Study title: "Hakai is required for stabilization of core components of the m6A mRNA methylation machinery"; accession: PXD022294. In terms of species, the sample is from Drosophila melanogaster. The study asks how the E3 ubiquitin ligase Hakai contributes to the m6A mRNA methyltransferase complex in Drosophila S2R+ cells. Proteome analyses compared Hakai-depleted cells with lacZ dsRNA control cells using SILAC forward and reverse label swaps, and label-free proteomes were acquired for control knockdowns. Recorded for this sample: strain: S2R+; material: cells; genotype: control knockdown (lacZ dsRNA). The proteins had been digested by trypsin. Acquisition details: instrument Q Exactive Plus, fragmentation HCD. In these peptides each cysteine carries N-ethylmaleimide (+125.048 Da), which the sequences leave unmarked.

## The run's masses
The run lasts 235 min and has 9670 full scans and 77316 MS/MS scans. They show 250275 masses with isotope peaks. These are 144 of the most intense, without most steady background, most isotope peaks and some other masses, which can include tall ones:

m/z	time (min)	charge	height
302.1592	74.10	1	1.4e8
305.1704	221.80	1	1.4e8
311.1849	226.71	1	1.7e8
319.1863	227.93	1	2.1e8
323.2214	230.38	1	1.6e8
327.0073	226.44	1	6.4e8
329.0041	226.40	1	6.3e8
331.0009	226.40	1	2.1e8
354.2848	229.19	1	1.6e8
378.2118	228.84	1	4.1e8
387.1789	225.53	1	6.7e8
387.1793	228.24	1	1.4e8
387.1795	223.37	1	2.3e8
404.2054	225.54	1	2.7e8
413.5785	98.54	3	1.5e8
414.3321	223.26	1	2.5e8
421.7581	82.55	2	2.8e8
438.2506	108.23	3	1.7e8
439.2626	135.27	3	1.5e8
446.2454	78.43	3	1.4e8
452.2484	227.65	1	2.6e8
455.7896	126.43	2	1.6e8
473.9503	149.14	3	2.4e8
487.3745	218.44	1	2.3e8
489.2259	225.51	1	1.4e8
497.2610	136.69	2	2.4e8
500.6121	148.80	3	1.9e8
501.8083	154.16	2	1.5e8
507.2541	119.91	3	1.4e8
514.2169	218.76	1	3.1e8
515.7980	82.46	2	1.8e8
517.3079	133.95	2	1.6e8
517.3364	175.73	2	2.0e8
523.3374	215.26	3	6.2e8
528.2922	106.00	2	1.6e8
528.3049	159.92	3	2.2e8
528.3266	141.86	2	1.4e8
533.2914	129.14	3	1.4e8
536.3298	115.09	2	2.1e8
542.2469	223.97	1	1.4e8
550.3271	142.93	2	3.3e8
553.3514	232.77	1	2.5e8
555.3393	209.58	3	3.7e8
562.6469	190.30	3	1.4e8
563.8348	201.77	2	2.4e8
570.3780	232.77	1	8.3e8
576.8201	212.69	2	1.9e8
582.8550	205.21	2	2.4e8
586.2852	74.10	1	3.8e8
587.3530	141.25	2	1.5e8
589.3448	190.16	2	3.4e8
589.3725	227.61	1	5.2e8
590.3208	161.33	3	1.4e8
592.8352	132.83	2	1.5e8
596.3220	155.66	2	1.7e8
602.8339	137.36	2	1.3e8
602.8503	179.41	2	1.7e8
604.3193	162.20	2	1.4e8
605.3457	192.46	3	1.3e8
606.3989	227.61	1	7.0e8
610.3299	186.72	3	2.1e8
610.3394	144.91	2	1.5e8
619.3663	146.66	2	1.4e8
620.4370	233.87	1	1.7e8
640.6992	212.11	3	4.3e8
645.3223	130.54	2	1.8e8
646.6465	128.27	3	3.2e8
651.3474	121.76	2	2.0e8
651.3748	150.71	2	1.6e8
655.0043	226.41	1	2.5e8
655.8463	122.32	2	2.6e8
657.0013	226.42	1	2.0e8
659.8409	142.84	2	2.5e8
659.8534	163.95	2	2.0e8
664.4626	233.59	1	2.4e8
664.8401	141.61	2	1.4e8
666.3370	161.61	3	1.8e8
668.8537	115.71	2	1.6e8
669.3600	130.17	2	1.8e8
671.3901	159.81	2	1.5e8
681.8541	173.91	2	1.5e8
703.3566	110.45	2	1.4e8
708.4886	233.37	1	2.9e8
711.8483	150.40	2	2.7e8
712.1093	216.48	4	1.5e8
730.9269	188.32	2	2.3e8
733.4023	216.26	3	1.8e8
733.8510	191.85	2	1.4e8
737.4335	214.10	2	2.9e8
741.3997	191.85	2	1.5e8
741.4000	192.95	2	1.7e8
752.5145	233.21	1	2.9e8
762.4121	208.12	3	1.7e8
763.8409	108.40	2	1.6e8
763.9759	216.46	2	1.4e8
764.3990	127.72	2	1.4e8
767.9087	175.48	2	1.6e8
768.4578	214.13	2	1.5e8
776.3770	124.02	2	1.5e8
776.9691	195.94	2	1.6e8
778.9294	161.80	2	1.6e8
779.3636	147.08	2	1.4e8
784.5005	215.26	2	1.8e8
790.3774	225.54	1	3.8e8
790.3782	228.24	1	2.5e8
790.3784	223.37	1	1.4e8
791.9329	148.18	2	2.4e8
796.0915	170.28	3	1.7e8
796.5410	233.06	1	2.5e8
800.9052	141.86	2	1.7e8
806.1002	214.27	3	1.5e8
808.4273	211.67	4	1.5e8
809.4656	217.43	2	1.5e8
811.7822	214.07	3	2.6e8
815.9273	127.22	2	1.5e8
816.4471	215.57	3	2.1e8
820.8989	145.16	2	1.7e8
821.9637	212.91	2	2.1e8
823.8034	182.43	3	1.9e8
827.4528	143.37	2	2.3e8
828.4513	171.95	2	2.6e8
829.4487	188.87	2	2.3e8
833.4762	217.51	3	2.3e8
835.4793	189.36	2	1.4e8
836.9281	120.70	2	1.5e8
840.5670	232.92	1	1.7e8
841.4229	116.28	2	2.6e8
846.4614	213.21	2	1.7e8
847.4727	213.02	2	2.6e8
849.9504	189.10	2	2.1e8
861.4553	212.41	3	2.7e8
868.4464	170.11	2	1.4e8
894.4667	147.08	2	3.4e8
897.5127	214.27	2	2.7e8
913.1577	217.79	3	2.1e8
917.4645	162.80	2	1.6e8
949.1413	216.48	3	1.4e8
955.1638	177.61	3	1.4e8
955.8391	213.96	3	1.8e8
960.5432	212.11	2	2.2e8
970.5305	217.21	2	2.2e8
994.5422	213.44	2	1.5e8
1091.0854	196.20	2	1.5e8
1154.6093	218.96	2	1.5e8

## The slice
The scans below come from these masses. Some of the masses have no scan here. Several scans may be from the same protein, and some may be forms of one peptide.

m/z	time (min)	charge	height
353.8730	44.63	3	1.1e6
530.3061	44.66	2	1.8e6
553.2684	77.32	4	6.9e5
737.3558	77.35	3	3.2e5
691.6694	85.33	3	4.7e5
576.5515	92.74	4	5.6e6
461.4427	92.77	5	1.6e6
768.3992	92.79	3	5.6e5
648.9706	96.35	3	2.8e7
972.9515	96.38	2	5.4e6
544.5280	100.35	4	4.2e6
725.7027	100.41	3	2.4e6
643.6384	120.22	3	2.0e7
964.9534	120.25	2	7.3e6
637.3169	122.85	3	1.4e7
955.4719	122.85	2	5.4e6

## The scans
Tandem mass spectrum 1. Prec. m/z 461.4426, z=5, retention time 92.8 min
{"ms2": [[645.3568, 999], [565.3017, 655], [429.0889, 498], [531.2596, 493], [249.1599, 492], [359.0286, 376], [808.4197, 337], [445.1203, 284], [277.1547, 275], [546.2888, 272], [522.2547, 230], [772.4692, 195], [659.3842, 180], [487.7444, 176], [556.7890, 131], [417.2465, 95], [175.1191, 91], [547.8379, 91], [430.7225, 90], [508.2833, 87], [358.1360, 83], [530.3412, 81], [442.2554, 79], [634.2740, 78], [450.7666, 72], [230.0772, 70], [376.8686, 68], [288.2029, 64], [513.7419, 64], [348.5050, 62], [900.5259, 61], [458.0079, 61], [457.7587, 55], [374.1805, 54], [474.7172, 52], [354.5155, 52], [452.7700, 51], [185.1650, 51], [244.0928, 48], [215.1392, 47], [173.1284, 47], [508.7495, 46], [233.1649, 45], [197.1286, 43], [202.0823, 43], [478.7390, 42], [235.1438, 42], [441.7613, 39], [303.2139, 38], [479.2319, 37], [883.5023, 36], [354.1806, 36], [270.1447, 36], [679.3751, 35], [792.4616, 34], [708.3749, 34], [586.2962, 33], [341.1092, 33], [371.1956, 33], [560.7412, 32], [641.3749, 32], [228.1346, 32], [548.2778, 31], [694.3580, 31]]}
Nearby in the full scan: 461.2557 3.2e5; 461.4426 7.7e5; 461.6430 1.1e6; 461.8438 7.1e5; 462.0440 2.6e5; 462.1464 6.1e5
Candidate: HKHSQELNSINDQLENLRK, confident
Assigned peaks: 303.2139 is y2 | 358.1360 is int(NDQ) | 371.1956 is int(QEL) | 374.1805 is b6++ | 430.7225 is b7++ | 441.7613 is y7-H2O++ | 442.2554 is y7-NH3++ | 450.7666 is y7++ | 478.7390 is b8-H2O++ | 479.2319 is b8-NH3++ | 487.7444 is b8++ | 508.2833 is y8++ | 522.2547 is b9-H2O++ | 530.3412 is y4 | 531.2596 is b9++ | 556.7890 is y9-NH3++ | 565.3017 is y9++ | 641.3749 is y5-H2O | 659.3842 is y5 | 772.4692 is y6 | 883.5023 is y7-NH3 | 900.5259 is y7

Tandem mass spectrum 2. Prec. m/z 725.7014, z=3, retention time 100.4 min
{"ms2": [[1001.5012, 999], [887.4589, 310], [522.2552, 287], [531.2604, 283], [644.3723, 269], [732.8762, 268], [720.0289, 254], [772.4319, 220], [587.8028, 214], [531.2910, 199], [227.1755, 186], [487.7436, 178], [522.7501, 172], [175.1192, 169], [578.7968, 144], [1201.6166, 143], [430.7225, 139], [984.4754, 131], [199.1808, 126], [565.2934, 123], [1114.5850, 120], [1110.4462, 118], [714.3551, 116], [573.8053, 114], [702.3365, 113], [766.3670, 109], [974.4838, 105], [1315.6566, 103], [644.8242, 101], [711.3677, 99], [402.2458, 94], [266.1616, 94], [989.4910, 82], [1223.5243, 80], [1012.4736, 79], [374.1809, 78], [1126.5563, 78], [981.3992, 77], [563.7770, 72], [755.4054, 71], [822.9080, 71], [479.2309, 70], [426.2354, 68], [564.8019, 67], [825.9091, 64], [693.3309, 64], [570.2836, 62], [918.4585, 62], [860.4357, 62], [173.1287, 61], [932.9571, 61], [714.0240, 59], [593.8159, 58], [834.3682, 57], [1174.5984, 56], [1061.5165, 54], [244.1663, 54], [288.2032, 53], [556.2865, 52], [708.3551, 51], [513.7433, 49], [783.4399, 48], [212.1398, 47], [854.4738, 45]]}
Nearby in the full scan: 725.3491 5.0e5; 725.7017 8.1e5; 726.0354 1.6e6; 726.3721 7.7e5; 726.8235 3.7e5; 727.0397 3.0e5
Relative to scan 1, this peptide measures about 128.09 Da lighter. Shared peaks include that scan's b6++, b7++, b8++ and b9++. Shifted by that mass: scan 1's y2 to 175.1192 (y1 here), y4 to 402.2458 (y3 here), y5 to 531.2910 (y4 here), y6 to 644.3723 (y5 here), y7 to 772.4319 (y6 here).
Candidate: HKHSQELNSINDQLENLR, confident
Assigned peaks: 175.1192 is y1 | 266.1616 is b2 | 288.2032 is y2 | 374.1809 is b6++ | 402.2458 is y3 | 430.7225 is b7++ | 479.2309 is b8-NH3++ | 487.7436 is b8++ | 522.2552 is b9-H2O++ | 522.7501 is b9-NH3++ | 531.2604 is b9++ | 531.2910 is y4 | 578.7968 is b10-H2O++ | 587.8028 is b10++ | 644.3723 is y5 | 644.8242 is b11++ | 693.3309 is b12-H2O++ | 702.3365 is b12++ | 720.0289 is prec-NH3+++ | 755.4054 is y6-NH3 | 766.3670 is b13++ | 772.4319 is y6 | 822.9080 is b14++ | 860.4357 is b7 | 887.4589 is y7 | 974.4838 is b8 | 984.4754 is y8-NH3 | 1001.5012 is y8 | 1061.5165 is b9 | 1114.5850 is y9 | 1174.5984 is b10 | 1201.6166 is y10 | 1315.6566 is y11

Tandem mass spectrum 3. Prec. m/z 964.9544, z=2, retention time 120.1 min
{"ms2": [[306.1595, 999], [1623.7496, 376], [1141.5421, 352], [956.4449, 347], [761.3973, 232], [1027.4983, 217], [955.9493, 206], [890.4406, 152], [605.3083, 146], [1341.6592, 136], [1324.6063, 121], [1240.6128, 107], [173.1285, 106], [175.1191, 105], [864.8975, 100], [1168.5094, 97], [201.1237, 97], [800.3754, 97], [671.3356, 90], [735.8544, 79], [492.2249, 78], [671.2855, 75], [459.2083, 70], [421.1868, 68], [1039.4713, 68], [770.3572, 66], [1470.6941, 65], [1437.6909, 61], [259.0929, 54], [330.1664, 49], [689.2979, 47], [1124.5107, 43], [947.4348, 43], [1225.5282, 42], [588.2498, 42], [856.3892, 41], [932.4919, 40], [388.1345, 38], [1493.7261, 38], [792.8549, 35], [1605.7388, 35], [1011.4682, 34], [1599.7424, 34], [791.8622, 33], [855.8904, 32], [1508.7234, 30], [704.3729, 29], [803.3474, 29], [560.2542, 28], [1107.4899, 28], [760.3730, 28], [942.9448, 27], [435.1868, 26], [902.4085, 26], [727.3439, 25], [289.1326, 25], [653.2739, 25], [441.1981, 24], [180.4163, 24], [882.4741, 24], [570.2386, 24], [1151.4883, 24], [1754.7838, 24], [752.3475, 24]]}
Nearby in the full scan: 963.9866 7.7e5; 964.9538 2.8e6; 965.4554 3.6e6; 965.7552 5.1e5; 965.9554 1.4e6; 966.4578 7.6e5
Candidate: SLEEETVNHEGVLADMR, confident
Assigned peaks: 173.1285 is a2 | 175.1191 is y1 | 201.1237 is b2 | 259.0929 is int(EE) | 289.1326 is y2-NH3 | 306.1595 is y2 | 330.1664 is b3 | 388.1345 is int(EEE) | 421.1868 is y3 | 441.1981 is b4-H2O | 459.2083 is b4 | 492.2249 is y4 | 560.2542 is a5 | 570.2386 is b5-H2O | 588.2498 is b5 | 605.3083 is y5 | 671.2855 is b6-H2O | 671.3356 is y12++ | 689.2979 is b6 | 704.3729 is y6 | 727.3439 is y13-NH3++ | 735.8544 is y13++ | 761.3973 is y7 | 770.3572 is b7-H2O | 791.8622 is y14-NH3++ | 800.3754 is y14++ | 855.8904 is y15-H2O++ | 856.3892 is y15-NH3++ | 864.8975 is y15++ | 890.4406 is y8 | 902.4085 is b8 | 955.9493 is prec-H2O++ | 956.4449 is prec-NH3++ | 1011.4682 is a9 | 1027.4983 is y9 | 1039.4713 is b9 | 1124.5107 is y10-NH3 | 1141.5421 is y10 | 1151.4883 is b10-NH3 | 1168.5094 is b10 | 1225.5282 is b11 | 1240.6128 is y11 | 1324.6063 is b12 | 1341.6592 is y12 | 1437.6909 is b13 | 1470.6941 is y13 | 1508.7234 is b14 | 1599.7424 is y14 | 1605.7388 is b15-H2O | 1623.7496 is b15 | 1754.7838 is b16

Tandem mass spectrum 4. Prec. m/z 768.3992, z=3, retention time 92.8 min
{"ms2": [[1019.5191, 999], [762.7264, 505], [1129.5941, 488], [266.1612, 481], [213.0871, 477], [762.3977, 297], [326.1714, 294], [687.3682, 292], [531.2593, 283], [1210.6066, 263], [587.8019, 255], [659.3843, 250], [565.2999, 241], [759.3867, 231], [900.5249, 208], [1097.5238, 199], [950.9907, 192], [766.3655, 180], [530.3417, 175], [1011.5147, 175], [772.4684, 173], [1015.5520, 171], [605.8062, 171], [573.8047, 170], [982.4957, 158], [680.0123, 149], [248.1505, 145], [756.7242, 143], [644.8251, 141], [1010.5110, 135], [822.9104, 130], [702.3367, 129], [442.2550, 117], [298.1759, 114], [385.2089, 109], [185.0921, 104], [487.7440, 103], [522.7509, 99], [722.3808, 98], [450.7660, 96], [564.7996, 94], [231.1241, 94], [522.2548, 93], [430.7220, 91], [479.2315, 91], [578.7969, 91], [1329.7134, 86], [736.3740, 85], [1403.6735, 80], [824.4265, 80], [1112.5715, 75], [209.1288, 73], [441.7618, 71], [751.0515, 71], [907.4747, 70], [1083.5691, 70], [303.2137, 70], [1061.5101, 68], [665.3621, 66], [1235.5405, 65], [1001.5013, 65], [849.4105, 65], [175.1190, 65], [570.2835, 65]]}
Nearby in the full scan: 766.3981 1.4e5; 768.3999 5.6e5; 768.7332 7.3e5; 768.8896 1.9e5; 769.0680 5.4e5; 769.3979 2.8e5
The same neutral mass as scan 1, in a different charge state and at about the same time. Shared peaks include scan 1's b9++, y2, y4, y5, y6, y7, y7++ and y9++.
Candidate: HKHSQELNSINDQLENLRK, confident
Assigned peaks: 248.1505 is b2-H2O | 266.1612 is b2 | 303.2137 is y2 | 385.2089 is b3-H2O | 430.7220 is b7++ | 441.7618 is y7-H2O++ | 442.2550 is y7-NH3++ | 450.7660 is y7++ | 479.2315 is b8-NH3++ | 487.7440 is b8++ | 522.2548 is b9-H2O++ | 522.7509 is b9-NH3++ | 530.3417 is y4 | 531.2593 is b9++ | 565.2999 is y9++ | 578.7969 is b10-H2O++ | 587.8019 is b10++ | 644.8251 is b11++ | 659.3843 is y5 | 665.3621 is y11++ | 680.0123 is y17+++ | 702.3367 is b12++ | 722.3808 is y12++ | 762.3977 is prec-H2O+++ | 762.7264 is prec-NH3+++ | 766.3655 is b13++ | 772.4684 is y6 | 822.9104 is b14++ | 900.5249 is y7 | 907.4747 is y15++ | 950.9907 is y16++ | 1010.5110 is y17-H2O++ | 1015.5520 is y8 | 1019.5191 is y17++ | 1061.5101 is b9 | 1083.5691 is y18++ | 1112.5715 is y9-NH3 | 1129.5941 is y9 | 1329.7134 is y11 | 1403.6735 is b12

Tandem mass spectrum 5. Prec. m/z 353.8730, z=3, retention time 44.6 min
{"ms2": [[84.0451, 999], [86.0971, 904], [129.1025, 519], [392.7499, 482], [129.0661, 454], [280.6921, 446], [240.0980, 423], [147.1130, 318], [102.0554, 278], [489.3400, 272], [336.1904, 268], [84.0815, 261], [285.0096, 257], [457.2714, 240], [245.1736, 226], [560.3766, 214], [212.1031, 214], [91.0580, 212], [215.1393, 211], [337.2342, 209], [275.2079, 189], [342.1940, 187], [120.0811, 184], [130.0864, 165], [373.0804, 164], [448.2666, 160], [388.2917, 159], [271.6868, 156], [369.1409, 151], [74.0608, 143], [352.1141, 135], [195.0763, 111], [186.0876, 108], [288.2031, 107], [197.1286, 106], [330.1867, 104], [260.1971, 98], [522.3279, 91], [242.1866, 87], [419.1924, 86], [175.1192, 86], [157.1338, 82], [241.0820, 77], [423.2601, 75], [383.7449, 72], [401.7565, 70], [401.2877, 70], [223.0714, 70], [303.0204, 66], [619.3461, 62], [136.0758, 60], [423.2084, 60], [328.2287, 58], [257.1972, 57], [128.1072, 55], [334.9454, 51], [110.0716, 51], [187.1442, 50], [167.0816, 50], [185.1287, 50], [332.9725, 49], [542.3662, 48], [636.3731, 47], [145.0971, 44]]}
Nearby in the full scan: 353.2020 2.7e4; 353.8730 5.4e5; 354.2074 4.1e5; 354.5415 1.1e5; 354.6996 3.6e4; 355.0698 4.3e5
Candidate: EQELATLKK, confident
Assigned peaks: 74.0608 is y1++ | 84.0451 is E-H2O immonium | 84.0815 is K-NH3 immonium | 86.0971 is L/I immonium | 102.0554 is a1 | 129.1025 is y1-H2O | 130.0864 is y1-NH3 | 147.1130 is y1 | 157.1338 is int(LA-CO) | 185.1287 is int(LA) | 187.1442 is int(TL-CO) | 197.1286 is int(TL-H2O) | 215.1393 is int(TL) | 240.0980 is b2-H2O | 241.0820 is b2-NH3 | 242.1866 is int(LK) | 245.1736 is y4++ | 257.1972 is y2-H2O | 271.6868 is y5-H2O++ | 275.2079 is y2 | 280.6921 is y5++ | 328.2287 is y6-H2O++ | 337.2342 is y6++ | 369.1409 is b3-H2O | 388.2917 is y3 | 392.7499 is y7-H2O++ | 401.7565 is y7++ | 457.2714 is y8-NH3++ | 489.3400 is y4 | 542.3662 is y5-H2O | 560.3766 is y5

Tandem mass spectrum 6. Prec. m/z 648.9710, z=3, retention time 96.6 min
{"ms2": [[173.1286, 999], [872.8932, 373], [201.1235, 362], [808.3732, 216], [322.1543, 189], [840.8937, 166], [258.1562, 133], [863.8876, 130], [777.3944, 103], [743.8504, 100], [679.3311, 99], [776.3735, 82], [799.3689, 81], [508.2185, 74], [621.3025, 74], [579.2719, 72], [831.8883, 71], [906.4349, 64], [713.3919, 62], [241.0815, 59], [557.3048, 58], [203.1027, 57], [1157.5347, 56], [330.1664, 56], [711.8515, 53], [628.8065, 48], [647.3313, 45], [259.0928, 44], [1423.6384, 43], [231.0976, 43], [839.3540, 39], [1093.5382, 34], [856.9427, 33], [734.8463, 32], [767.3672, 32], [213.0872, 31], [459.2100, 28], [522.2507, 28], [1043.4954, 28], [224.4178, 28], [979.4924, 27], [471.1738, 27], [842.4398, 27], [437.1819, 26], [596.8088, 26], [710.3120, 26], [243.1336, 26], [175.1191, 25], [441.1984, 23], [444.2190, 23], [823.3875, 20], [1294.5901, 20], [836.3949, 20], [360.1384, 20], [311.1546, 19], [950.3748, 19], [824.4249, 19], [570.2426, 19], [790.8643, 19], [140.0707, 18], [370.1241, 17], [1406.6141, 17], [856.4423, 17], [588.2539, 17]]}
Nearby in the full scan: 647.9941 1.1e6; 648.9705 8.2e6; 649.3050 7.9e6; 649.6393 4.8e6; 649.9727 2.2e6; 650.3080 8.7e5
Relative to scan 3, the neutral mass is about 16.00 Da heavier. Shared peaks include that scan's b2, b3, b4, b5 and y1. Shifted by that mass: that scan's y2 to 322.1543, y3 to 437.1819, y4 to 508.2185, y5 to 621.3025, y7 to 777.3944.
Candidate: SLEEETVNHEGVLADM(ox)R, confident
Assigned peaks: 173.1286 is a2 | 175.1191 is y1 | 201.1235 is b2 | 203.1027 is int(ET-CO) | 213.0872 is int(ET-H2O) | 231.0976 is int(ET) | 241.0815 is int(EE-H2O) | 243.1336 is int(LE) | 258.1562 is y2-CH4SO | 259.0928 is int(EE) | 311.1546 is y5++ | 322.1543 is y2 | 330.1664 is b3 | 360.1384 is int(EET) | 437.1819 is y3 | 441.1984 is b4-H2O | 444.2190 is y4-CH4SO | 459.2100 is b4 | 508.2185 is y4 | 522.2507 is y9++ | 557.3048 is y5-CH4SO | 570.2426 is b5-H2O | 579.2719 is y10++ | 588.2539 is b5 | 596.8088 is y11-CH4SO++ | 621.3025 is y5 | 628.8065 is y11++ | 647.3313 is y12-CH4SO++ | 679.3311 is y12++ | 711.8515 is y13-CH4SO++ | 713.3919 is y7-CH4SO | 734.8463 is y13-H2O++ | 743.8504 is y13++ | 776.3735 is y14-CH4SO++ | 777.3944 is y7 | 799.3689 is y14-H2O++ | 808.3732 is y14++ | 840.8937 is y15-CH4SO++ | 842.4398 is y8-CH4SO | 863.8876 is y15-H2O++ | 872.8932 is y15++ | 906.4349 is y8 | 979.4924 is y9-CH4SO | 1043.4954 is y9 | 1093.5382 is y10-CH4SO | 1157.5347 is y10

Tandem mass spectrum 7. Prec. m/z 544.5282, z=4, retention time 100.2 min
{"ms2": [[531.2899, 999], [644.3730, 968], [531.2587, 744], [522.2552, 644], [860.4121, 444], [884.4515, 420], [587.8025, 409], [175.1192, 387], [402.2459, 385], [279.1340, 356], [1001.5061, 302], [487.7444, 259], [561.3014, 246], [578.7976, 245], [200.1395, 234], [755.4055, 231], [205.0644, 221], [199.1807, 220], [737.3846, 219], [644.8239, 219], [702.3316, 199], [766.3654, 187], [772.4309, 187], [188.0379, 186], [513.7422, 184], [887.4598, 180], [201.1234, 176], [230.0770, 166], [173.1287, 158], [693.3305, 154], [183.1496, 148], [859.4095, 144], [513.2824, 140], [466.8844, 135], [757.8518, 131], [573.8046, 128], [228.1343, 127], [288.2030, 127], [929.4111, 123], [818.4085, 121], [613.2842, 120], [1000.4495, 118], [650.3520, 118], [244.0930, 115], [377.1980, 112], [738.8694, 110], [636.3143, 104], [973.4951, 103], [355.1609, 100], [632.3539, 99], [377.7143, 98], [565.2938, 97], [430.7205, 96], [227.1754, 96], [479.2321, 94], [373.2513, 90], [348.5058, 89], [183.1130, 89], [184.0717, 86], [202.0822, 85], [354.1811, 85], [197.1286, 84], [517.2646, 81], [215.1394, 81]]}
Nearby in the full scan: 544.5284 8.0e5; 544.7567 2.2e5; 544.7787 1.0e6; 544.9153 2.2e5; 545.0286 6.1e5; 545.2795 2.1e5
The same neutral mass as scan 2, at another charge and at about the same time. Recurring here: scan 2's y1, y2, y3, y4, y5, y6, y7 and y8.
Candidate: HKHSQELNSINDQLENLR, confident
Assigned peaks: 173.1287 is int(SI-CO) | 175.1192 is y1 | 183.1130 is int(SI-H2O) | 184.0717 is int(NS-H2O) | 200.1395 is int(LN-CO) | 201.1234 is int(SI) | 202.0822 is int(NS) | 228.1343 is int(LN) | 230.0770 is int(ND) | 244.0930 is int(DQ) | 288.2030 is y2 | 377.7143 is y6-H2O++ | 402.2459 is y3 | 430.7205 is b7++ | 479.2321 is b8-NH3++ | 487.7444 is b8++ | 513.2824 is y4-H2O | 522.2552 is b9-H2O++ | 531.2587 is b9++ | 531.2899 is y4 | 578.7976 is b10-H2O++ | 587.8025 is b10++ | 636.3143 is b11-NH3++ | 644.3730 is y5 | 644.8239 is b11++ | 693.3305 is b12-H2O++ | 702.3316 is b12++ | 755.4055 is y6-NH3 | 757.8518 is b13-NH3++ | 766.3654 is b13++ | 772.4309 is y6 | 887.4598 is y7 | 1001.5061 is y8

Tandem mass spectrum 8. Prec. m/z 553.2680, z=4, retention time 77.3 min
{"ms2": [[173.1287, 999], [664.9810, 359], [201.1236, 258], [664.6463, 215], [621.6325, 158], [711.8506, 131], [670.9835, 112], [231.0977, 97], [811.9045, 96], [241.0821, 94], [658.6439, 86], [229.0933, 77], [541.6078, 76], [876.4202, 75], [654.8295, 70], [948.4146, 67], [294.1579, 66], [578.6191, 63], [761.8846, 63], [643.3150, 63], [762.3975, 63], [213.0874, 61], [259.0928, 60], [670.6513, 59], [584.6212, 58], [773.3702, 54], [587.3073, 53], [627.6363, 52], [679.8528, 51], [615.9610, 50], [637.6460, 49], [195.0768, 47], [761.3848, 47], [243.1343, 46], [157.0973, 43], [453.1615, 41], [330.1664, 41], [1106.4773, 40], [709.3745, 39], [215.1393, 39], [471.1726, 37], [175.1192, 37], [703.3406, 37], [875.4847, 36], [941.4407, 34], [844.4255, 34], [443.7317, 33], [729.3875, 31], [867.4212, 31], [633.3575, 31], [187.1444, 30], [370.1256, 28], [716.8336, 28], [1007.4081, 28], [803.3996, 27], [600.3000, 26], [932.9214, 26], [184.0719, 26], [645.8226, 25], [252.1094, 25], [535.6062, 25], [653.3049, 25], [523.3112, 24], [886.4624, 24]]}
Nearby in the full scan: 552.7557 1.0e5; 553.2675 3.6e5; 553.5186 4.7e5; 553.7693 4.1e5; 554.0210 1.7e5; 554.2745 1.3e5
Compared with scan 6, the neutral mass is about 265.15 Da heavier. Recurring here: that scan's b2 and b3. Moved by the same mass, divided by the ion's charge: scan 6's y2 to 587.3073 (y4 here), y4 to 773.3702 (y6 here), y5 to 886.4624 (y7 here), y5++ to 443.7317 (y7++ here), y9++ to 654.8295 (y11++ here).
Candidate: SLEEETVNHEGVLADM(ox)RHK, confident
Assigned peaks: 157.0973 is int(GV) | 173.1287 is a2 | 201.1236 is b2 | 213.0874 is int(ET-H2O) | 215.1393 is int(LE-CO) | 231.0977 is int(ET) | 241.0821 is int(EE-H2O) | 243.1343 is int(LE) | 252.1094 is int(NH) | 259.0928 is int(EE) | 294.1579 is y4++ | 330.1664 is b3 | 443.7317 is y7++ | 523.3112 is y4-CH4SO | 541.6078 is y14+++ | 584.6212 is y15+++ | 587.3073 is y4 | 627.6363 is y16+++ | 645.8226 is y11-H2O++ | 654.8295 is y11++ | 670.6513 is y17+++ | 670.9835 is y17+++ isotope | 679.8528 is y12-CH4SO++ | 703.3406 is y12-NH3++ | 709.3745 is y6-CH4SO | 711.8506 is y12++ | 729.3875 is y13-CH4SO++ | 761.3848 is y13++ | 761.8846 is y13++ isotope | 773.3702 is y6 | 803.3996 is y14-NH3++ | 811.9045 is y14++ | 867.4212 is y15-H2O++ | 886.4624 is y7

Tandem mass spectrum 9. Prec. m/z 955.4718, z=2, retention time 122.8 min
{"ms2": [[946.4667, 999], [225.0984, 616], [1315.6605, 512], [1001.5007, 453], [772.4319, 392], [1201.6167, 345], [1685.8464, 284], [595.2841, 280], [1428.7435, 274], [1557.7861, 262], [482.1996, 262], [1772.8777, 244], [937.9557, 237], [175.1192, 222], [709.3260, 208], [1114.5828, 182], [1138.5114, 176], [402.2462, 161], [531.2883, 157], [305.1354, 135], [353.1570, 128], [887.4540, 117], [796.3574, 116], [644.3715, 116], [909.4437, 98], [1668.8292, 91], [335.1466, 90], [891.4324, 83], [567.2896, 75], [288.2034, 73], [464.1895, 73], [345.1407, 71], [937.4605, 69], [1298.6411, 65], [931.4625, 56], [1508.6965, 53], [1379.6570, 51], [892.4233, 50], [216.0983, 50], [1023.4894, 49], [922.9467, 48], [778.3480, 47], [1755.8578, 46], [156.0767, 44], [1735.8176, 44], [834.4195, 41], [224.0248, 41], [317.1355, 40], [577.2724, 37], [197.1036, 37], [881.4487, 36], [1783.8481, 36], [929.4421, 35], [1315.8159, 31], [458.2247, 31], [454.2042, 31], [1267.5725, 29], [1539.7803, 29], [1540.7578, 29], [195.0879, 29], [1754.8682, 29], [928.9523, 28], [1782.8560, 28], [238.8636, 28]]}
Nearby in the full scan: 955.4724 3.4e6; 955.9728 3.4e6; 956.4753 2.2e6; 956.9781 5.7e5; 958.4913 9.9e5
Against scan 2, this peptide measures about 265.15 Da lighter. The peaks in common include scan 2's y4, y5, y6, y7, y8, y9, y10 and y11. Moved by the same mass: that scan's b7 to 595.2841 (b5 here), b8 to 709.3260 (b6 here), b9 to 796.3574 (b7 here), b10 to 909.4437 (b8 here).
Candidate: HSQELNSINDQLENLR, confident
Assigned peaks: 175.1192 is y1 | 197.1036 is a2 | 216.0983 is int(SQ) | 225.0984 is b2 | 288.2034 is y2 | 335.1466 is b3-H2O | 345.1407 is int(SQE) | 353.1570 is b3 | 402.2462 is y3 | 454.2042 is a4 | 458.2247 is int(SQEL) | 464.1895 is b4-H2O | 482.1996 is b4 | 531.2883 is y4 | 567.2896 is a5 | 577.2724 is b5-H2O | 595.2841 is b5 | 644.3715 is y5 | 709.3260 is b6 | 772.4319 is y6 | 778.3480 is b7-H2O | 796.3574 is b7 | 834.4195 is y14-H2O++ | 881.4487 is a8 | 887.4540 is y7 | 891.4324 is b8-H2O | 892.4233 is b8-NH3 | 909.4437 is b8 | 946.4667 is prec-H2O++ | 1001.5007 is y8 | 1023.4894 is b9 | 1114.5828 is y9 | 1138.5114 is b10 | 1201.6167 is y10 | 1298.6411 is y11-NH3 | 1315.6605 is y11 | 1379.6570 is b12 | 1428.7435 is y12 | 1508.6965 is b13 | 1539.7803 is y13-H2O | 1540.7578 is y13-NH3 | 1557.7861 is y13 | 1668.8292 is y14-NH3 | 1685.8464 is y14 | 1735.8176 is b15 | 1754.8682 is y15-H2O | 1755.8578 is y15-NH3 | 1772.8777 is y15

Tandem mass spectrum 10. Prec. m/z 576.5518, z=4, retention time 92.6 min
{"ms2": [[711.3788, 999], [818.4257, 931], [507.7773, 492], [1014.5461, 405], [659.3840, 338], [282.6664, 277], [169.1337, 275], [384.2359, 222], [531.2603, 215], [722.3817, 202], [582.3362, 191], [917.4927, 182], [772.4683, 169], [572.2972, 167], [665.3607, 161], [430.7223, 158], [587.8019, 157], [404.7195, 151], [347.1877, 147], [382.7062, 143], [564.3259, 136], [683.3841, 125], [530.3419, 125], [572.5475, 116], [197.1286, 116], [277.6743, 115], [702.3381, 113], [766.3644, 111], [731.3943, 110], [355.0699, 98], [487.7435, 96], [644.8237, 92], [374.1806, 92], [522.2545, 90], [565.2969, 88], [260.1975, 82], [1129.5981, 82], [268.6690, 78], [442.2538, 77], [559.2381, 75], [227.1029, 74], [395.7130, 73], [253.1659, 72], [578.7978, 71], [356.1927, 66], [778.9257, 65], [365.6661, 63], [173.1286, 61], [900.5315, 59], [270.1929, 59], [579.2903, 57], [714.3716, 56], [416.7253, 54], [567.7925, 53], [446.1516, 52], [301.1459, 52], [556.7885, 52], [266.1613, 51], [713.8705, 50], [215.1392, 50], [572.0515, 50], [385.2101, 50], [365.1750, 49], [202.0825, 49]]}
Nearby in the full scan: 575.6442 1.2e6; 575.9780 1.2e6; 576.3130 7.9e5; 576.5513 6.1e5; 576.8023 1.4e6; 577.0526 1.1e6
Same neutral mass as scan 1, at another charge and at about the same time. Shared peaks include that scan's b7++, b8++, b9++, y4, y5, y6, y7 and y9++.
Candidate: HKHSQELNSINDQLENLRK, confident
Assigned peaks: 266.1613 is b2 | 301.1459 is b5-NH3++ | 365.1750 is b6-H2O++ | 365.6661 is b6-NH3++ | 374.1806 is b6++ | 385.2101 is b3-H2O | 430.7223 is b7++ | 442.2538 is y7-NH3++ | 487.7435 is b8++ | 522.2545 is b9-H2O++ | 530.3419 is y4 | 531.2603 is b9++ | 556.7885 is y9-NH3++ | 565.2969 is y9++ | 572.0515 is prec-H2O++++ | 572.2972 is prec-NH3++++ | 572.5475 is prec-NH3++++ isotope | 578.7978 is b10-H2O++ | 579.2903 is b10-NH3++ | 587.8019 is b10++ | 644.8237 is b11++ | 659.3840 is y5 | 665.3607 is y11++ | 702.3381 is b12++ | 713.8705 is y12-NH3++ | 714.3716 is y12-NH3++ isotope | 722.3817 is y12++ | 766.3644 is b13++ | 772.4683 is y6 | 778.9257 is y13++ | 900.5315 is y7 | 1129.5981 is y9
Another precursor seems to contribute: IRNPTEPVSNDEIIK (3+), giving 260.1975 is y2 | 270.1929 is b2 | 384.2359 is b3 | 582.3362 is b5 | 711.3788 is b6 | 731.3943 is y6 | 818.4257 is y7 | 917.4927 is y8 | 1014.5461 is y9

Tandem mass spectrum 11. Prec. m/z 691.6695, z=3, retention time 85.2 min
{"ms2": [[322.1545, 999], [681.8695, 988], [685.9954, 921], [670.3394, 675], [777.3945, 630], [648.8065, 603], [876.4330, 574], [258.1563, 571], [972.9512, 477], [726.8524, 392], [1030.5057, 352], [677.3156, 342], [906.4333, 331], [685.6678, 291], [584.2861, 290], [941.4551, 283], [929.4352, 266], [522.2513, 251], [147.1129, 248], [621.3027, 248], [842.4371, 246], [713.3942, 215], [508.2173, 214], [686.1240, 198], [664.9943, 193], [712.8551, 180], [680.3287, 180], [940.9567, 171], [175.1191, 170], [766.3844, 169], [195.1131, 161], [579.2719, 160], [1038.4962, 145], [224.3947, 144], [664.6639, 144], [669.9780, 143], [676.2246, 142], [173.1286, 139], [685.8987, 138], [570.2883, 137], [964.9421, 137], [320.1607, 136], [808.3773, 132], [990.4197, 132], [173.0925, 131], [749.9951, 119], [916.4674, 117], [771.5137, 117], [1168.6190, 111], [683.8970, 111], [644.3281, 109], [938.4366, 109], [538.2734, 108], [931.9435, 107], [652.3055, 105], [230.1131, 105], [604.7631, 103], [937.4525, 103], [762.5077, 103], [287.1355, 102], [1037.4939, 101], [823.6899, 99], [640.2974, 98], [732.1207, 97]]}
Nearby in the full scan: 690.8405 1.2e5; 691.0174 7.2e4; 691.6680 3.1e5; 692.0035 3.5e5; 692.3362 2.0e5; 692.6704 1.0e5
Relative to scan 6, the neutral mass is about 128.10 Da heavier. Shared peaks include that scan's y2, y4, y5, y7, y8, y9++, y10++ and y14++.
Candidate: KSLEEETVNHEGVLADM(ox)R, confident
Assigned peaks: 175.1191 is y1 | 258.1563 is y2-CH4SO | 322.1545 is y2 | 508.2173 is y4 | 522.2513 is y9++ | 579.2719 is y10++ | 584.2861 is b10++ | 621.3027 is y5 | 640.2974 is b11-NH3++ | 648.8065 is b11++ | 670.3394 is prec-CH4SO+++ | 677.3156 is b12++ | 685.6678 is prec-H2O+++ | 685.9954 is prec-NH3+++ | 713.3942 is y7-CH4SO | 726.8524 is b13++ | 777.3945 is y7 | 808.3773 is y14++ | 842.4371 is y8-CH4SO | 876.4330 is b16++ | 906.4333 is y8 | 916.4674 is b8 | 929.4352 is y16++ | 940.9567 is y17-CH4SO++ | 941.4551 is y17-CH4SO++ isotope | 972.9512 is y17++ | 1030.5057 is b9

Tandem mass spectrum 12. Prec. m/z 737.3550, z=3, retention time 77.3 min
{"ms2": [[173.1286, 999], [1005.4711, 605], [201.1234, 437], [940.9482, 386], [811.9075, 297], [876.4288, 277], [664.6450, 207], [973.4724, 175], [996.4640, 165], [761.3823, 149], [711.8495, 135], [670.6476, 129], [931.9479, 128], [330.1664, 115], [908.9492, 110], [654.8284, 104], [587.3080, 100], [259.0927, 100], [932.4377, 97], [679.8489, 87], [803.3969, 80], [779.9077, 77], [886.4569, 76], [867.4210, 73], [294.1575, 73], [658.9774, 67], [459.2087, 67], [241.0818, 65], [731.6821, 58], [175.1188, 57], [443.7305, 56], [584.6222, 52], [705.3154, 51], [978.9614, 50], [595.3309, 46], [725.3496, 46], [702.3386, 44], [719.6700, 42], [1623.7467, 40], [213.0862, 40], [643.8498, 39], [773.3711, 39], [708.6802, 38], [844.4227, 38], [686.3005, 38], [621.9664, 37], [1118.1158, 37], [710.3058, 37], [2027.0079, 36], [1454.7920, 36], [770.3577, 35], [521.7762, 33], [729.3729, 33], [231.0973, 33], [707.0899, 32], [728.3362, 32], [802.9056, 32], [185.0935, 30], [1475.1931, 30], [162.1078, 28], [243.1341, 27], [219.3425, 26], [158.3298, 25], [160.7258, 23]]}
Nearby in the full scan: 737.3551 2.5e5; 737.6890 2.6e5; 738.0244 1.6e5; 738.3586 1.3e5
The same neutral mass as scan 8, at another charge and at about the same time. The peaks in common include scan 8's y6, y7, y7++, y11++, y12++, y13++, y14++ and y17+++.
Candidate: SLEEETVNHEGVLADM(ox)RHK, confident
Assigned peaks: 173.1286 is a2 | 201.1234 is b2 | 213.0862 is int(ET-H2O) | 231.0973 is int(ET) | 241.0818 is int(EE-H2O) | 243.1341 is int(LE) | 259.0927 is int(EE) | 294.1575 is y4++ | 330.1664 is b3 | 443.7305 is y7++ | 459.2087 is b4 | 521.7762 is y9++ | 587.3080 is y4 | 654.8284 is y11++ | 670.6476 is y17+++ | 679.8489 is y12-CH4SO++ | 702.3386 is y5 | 711.8495 is y12++ | 731.6821 is prec-NH3+++ | 761.3823 is y13++ | 770.3577 is b7-H2O | 773.3711 is y6 | 779.9077 is y14-CH4SO++ | 802.9056 is y14-H2O++ | 803.3969 is y14-NH3++ | 811.9075 is y14++ | 867.4210 is y15-H2O++ | 876.4288 is y15++ | 886.4569 is y7 | 908.9492 is y16-CH4SO++ | 931.9479 is y16-H2O++ | 932.4377 is y16-NH3++ | 940.9482 is y16++ | 973.4724 is y17-CH4SO++ | 996.4640 is y17-H2O++ | 1005.4711 is y17++ | 1623.7467 is b15

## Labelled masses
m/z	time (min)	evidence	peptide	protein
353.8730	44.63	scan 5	EQELATLKK	zip
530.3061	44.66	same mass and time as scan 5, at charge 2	EQELATLKK	zip
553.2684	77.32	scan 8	SLEEETVNHEGVLADM(ox)RHK	zip
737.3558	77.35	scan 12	SLEEETVNHEGVLADM(ox)RHK	zip
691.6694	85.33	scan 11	KSLEEETVNHEGVLADM(ox)R	zip
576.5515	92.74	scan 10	HKHSQELNSINDQLENLRK	zip
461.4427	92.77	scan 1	HKHSQELNSINDQLENLRK	zip
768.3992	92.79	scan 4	HKHSQELNSINDQLENLRK	zip
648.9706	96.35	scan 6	SLEEETVNHEGVLADM(ox)R	zip
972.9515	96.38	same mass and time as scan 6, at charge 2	SLEEETVNHEGVLADM(ox)R	zip
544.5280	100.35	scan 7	HKHSQELNSINDQLENLR	zip
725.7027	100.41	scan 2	HKHSQELNSINDQLENLR	zip
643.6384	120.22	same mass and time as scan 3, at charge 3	SLEEETVNHEGVLADMR	zip
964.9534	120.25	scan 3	SLEEETVNHEGVLADMR	zip
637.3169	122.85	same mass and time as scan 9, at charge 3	HSQELNSINDQLENLR	zip
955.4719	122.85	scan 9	HSQELNSINDQLENLR	zip

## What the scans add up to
- Scans 1, 2, 3, 4, 5, 6, 7, 8, 9, 10, 11 and 12: 7 peptides of Myosin heavy chain, non-muscle (zip, Q99323). These scans cover residues 1257-1301 of its 2057 residues.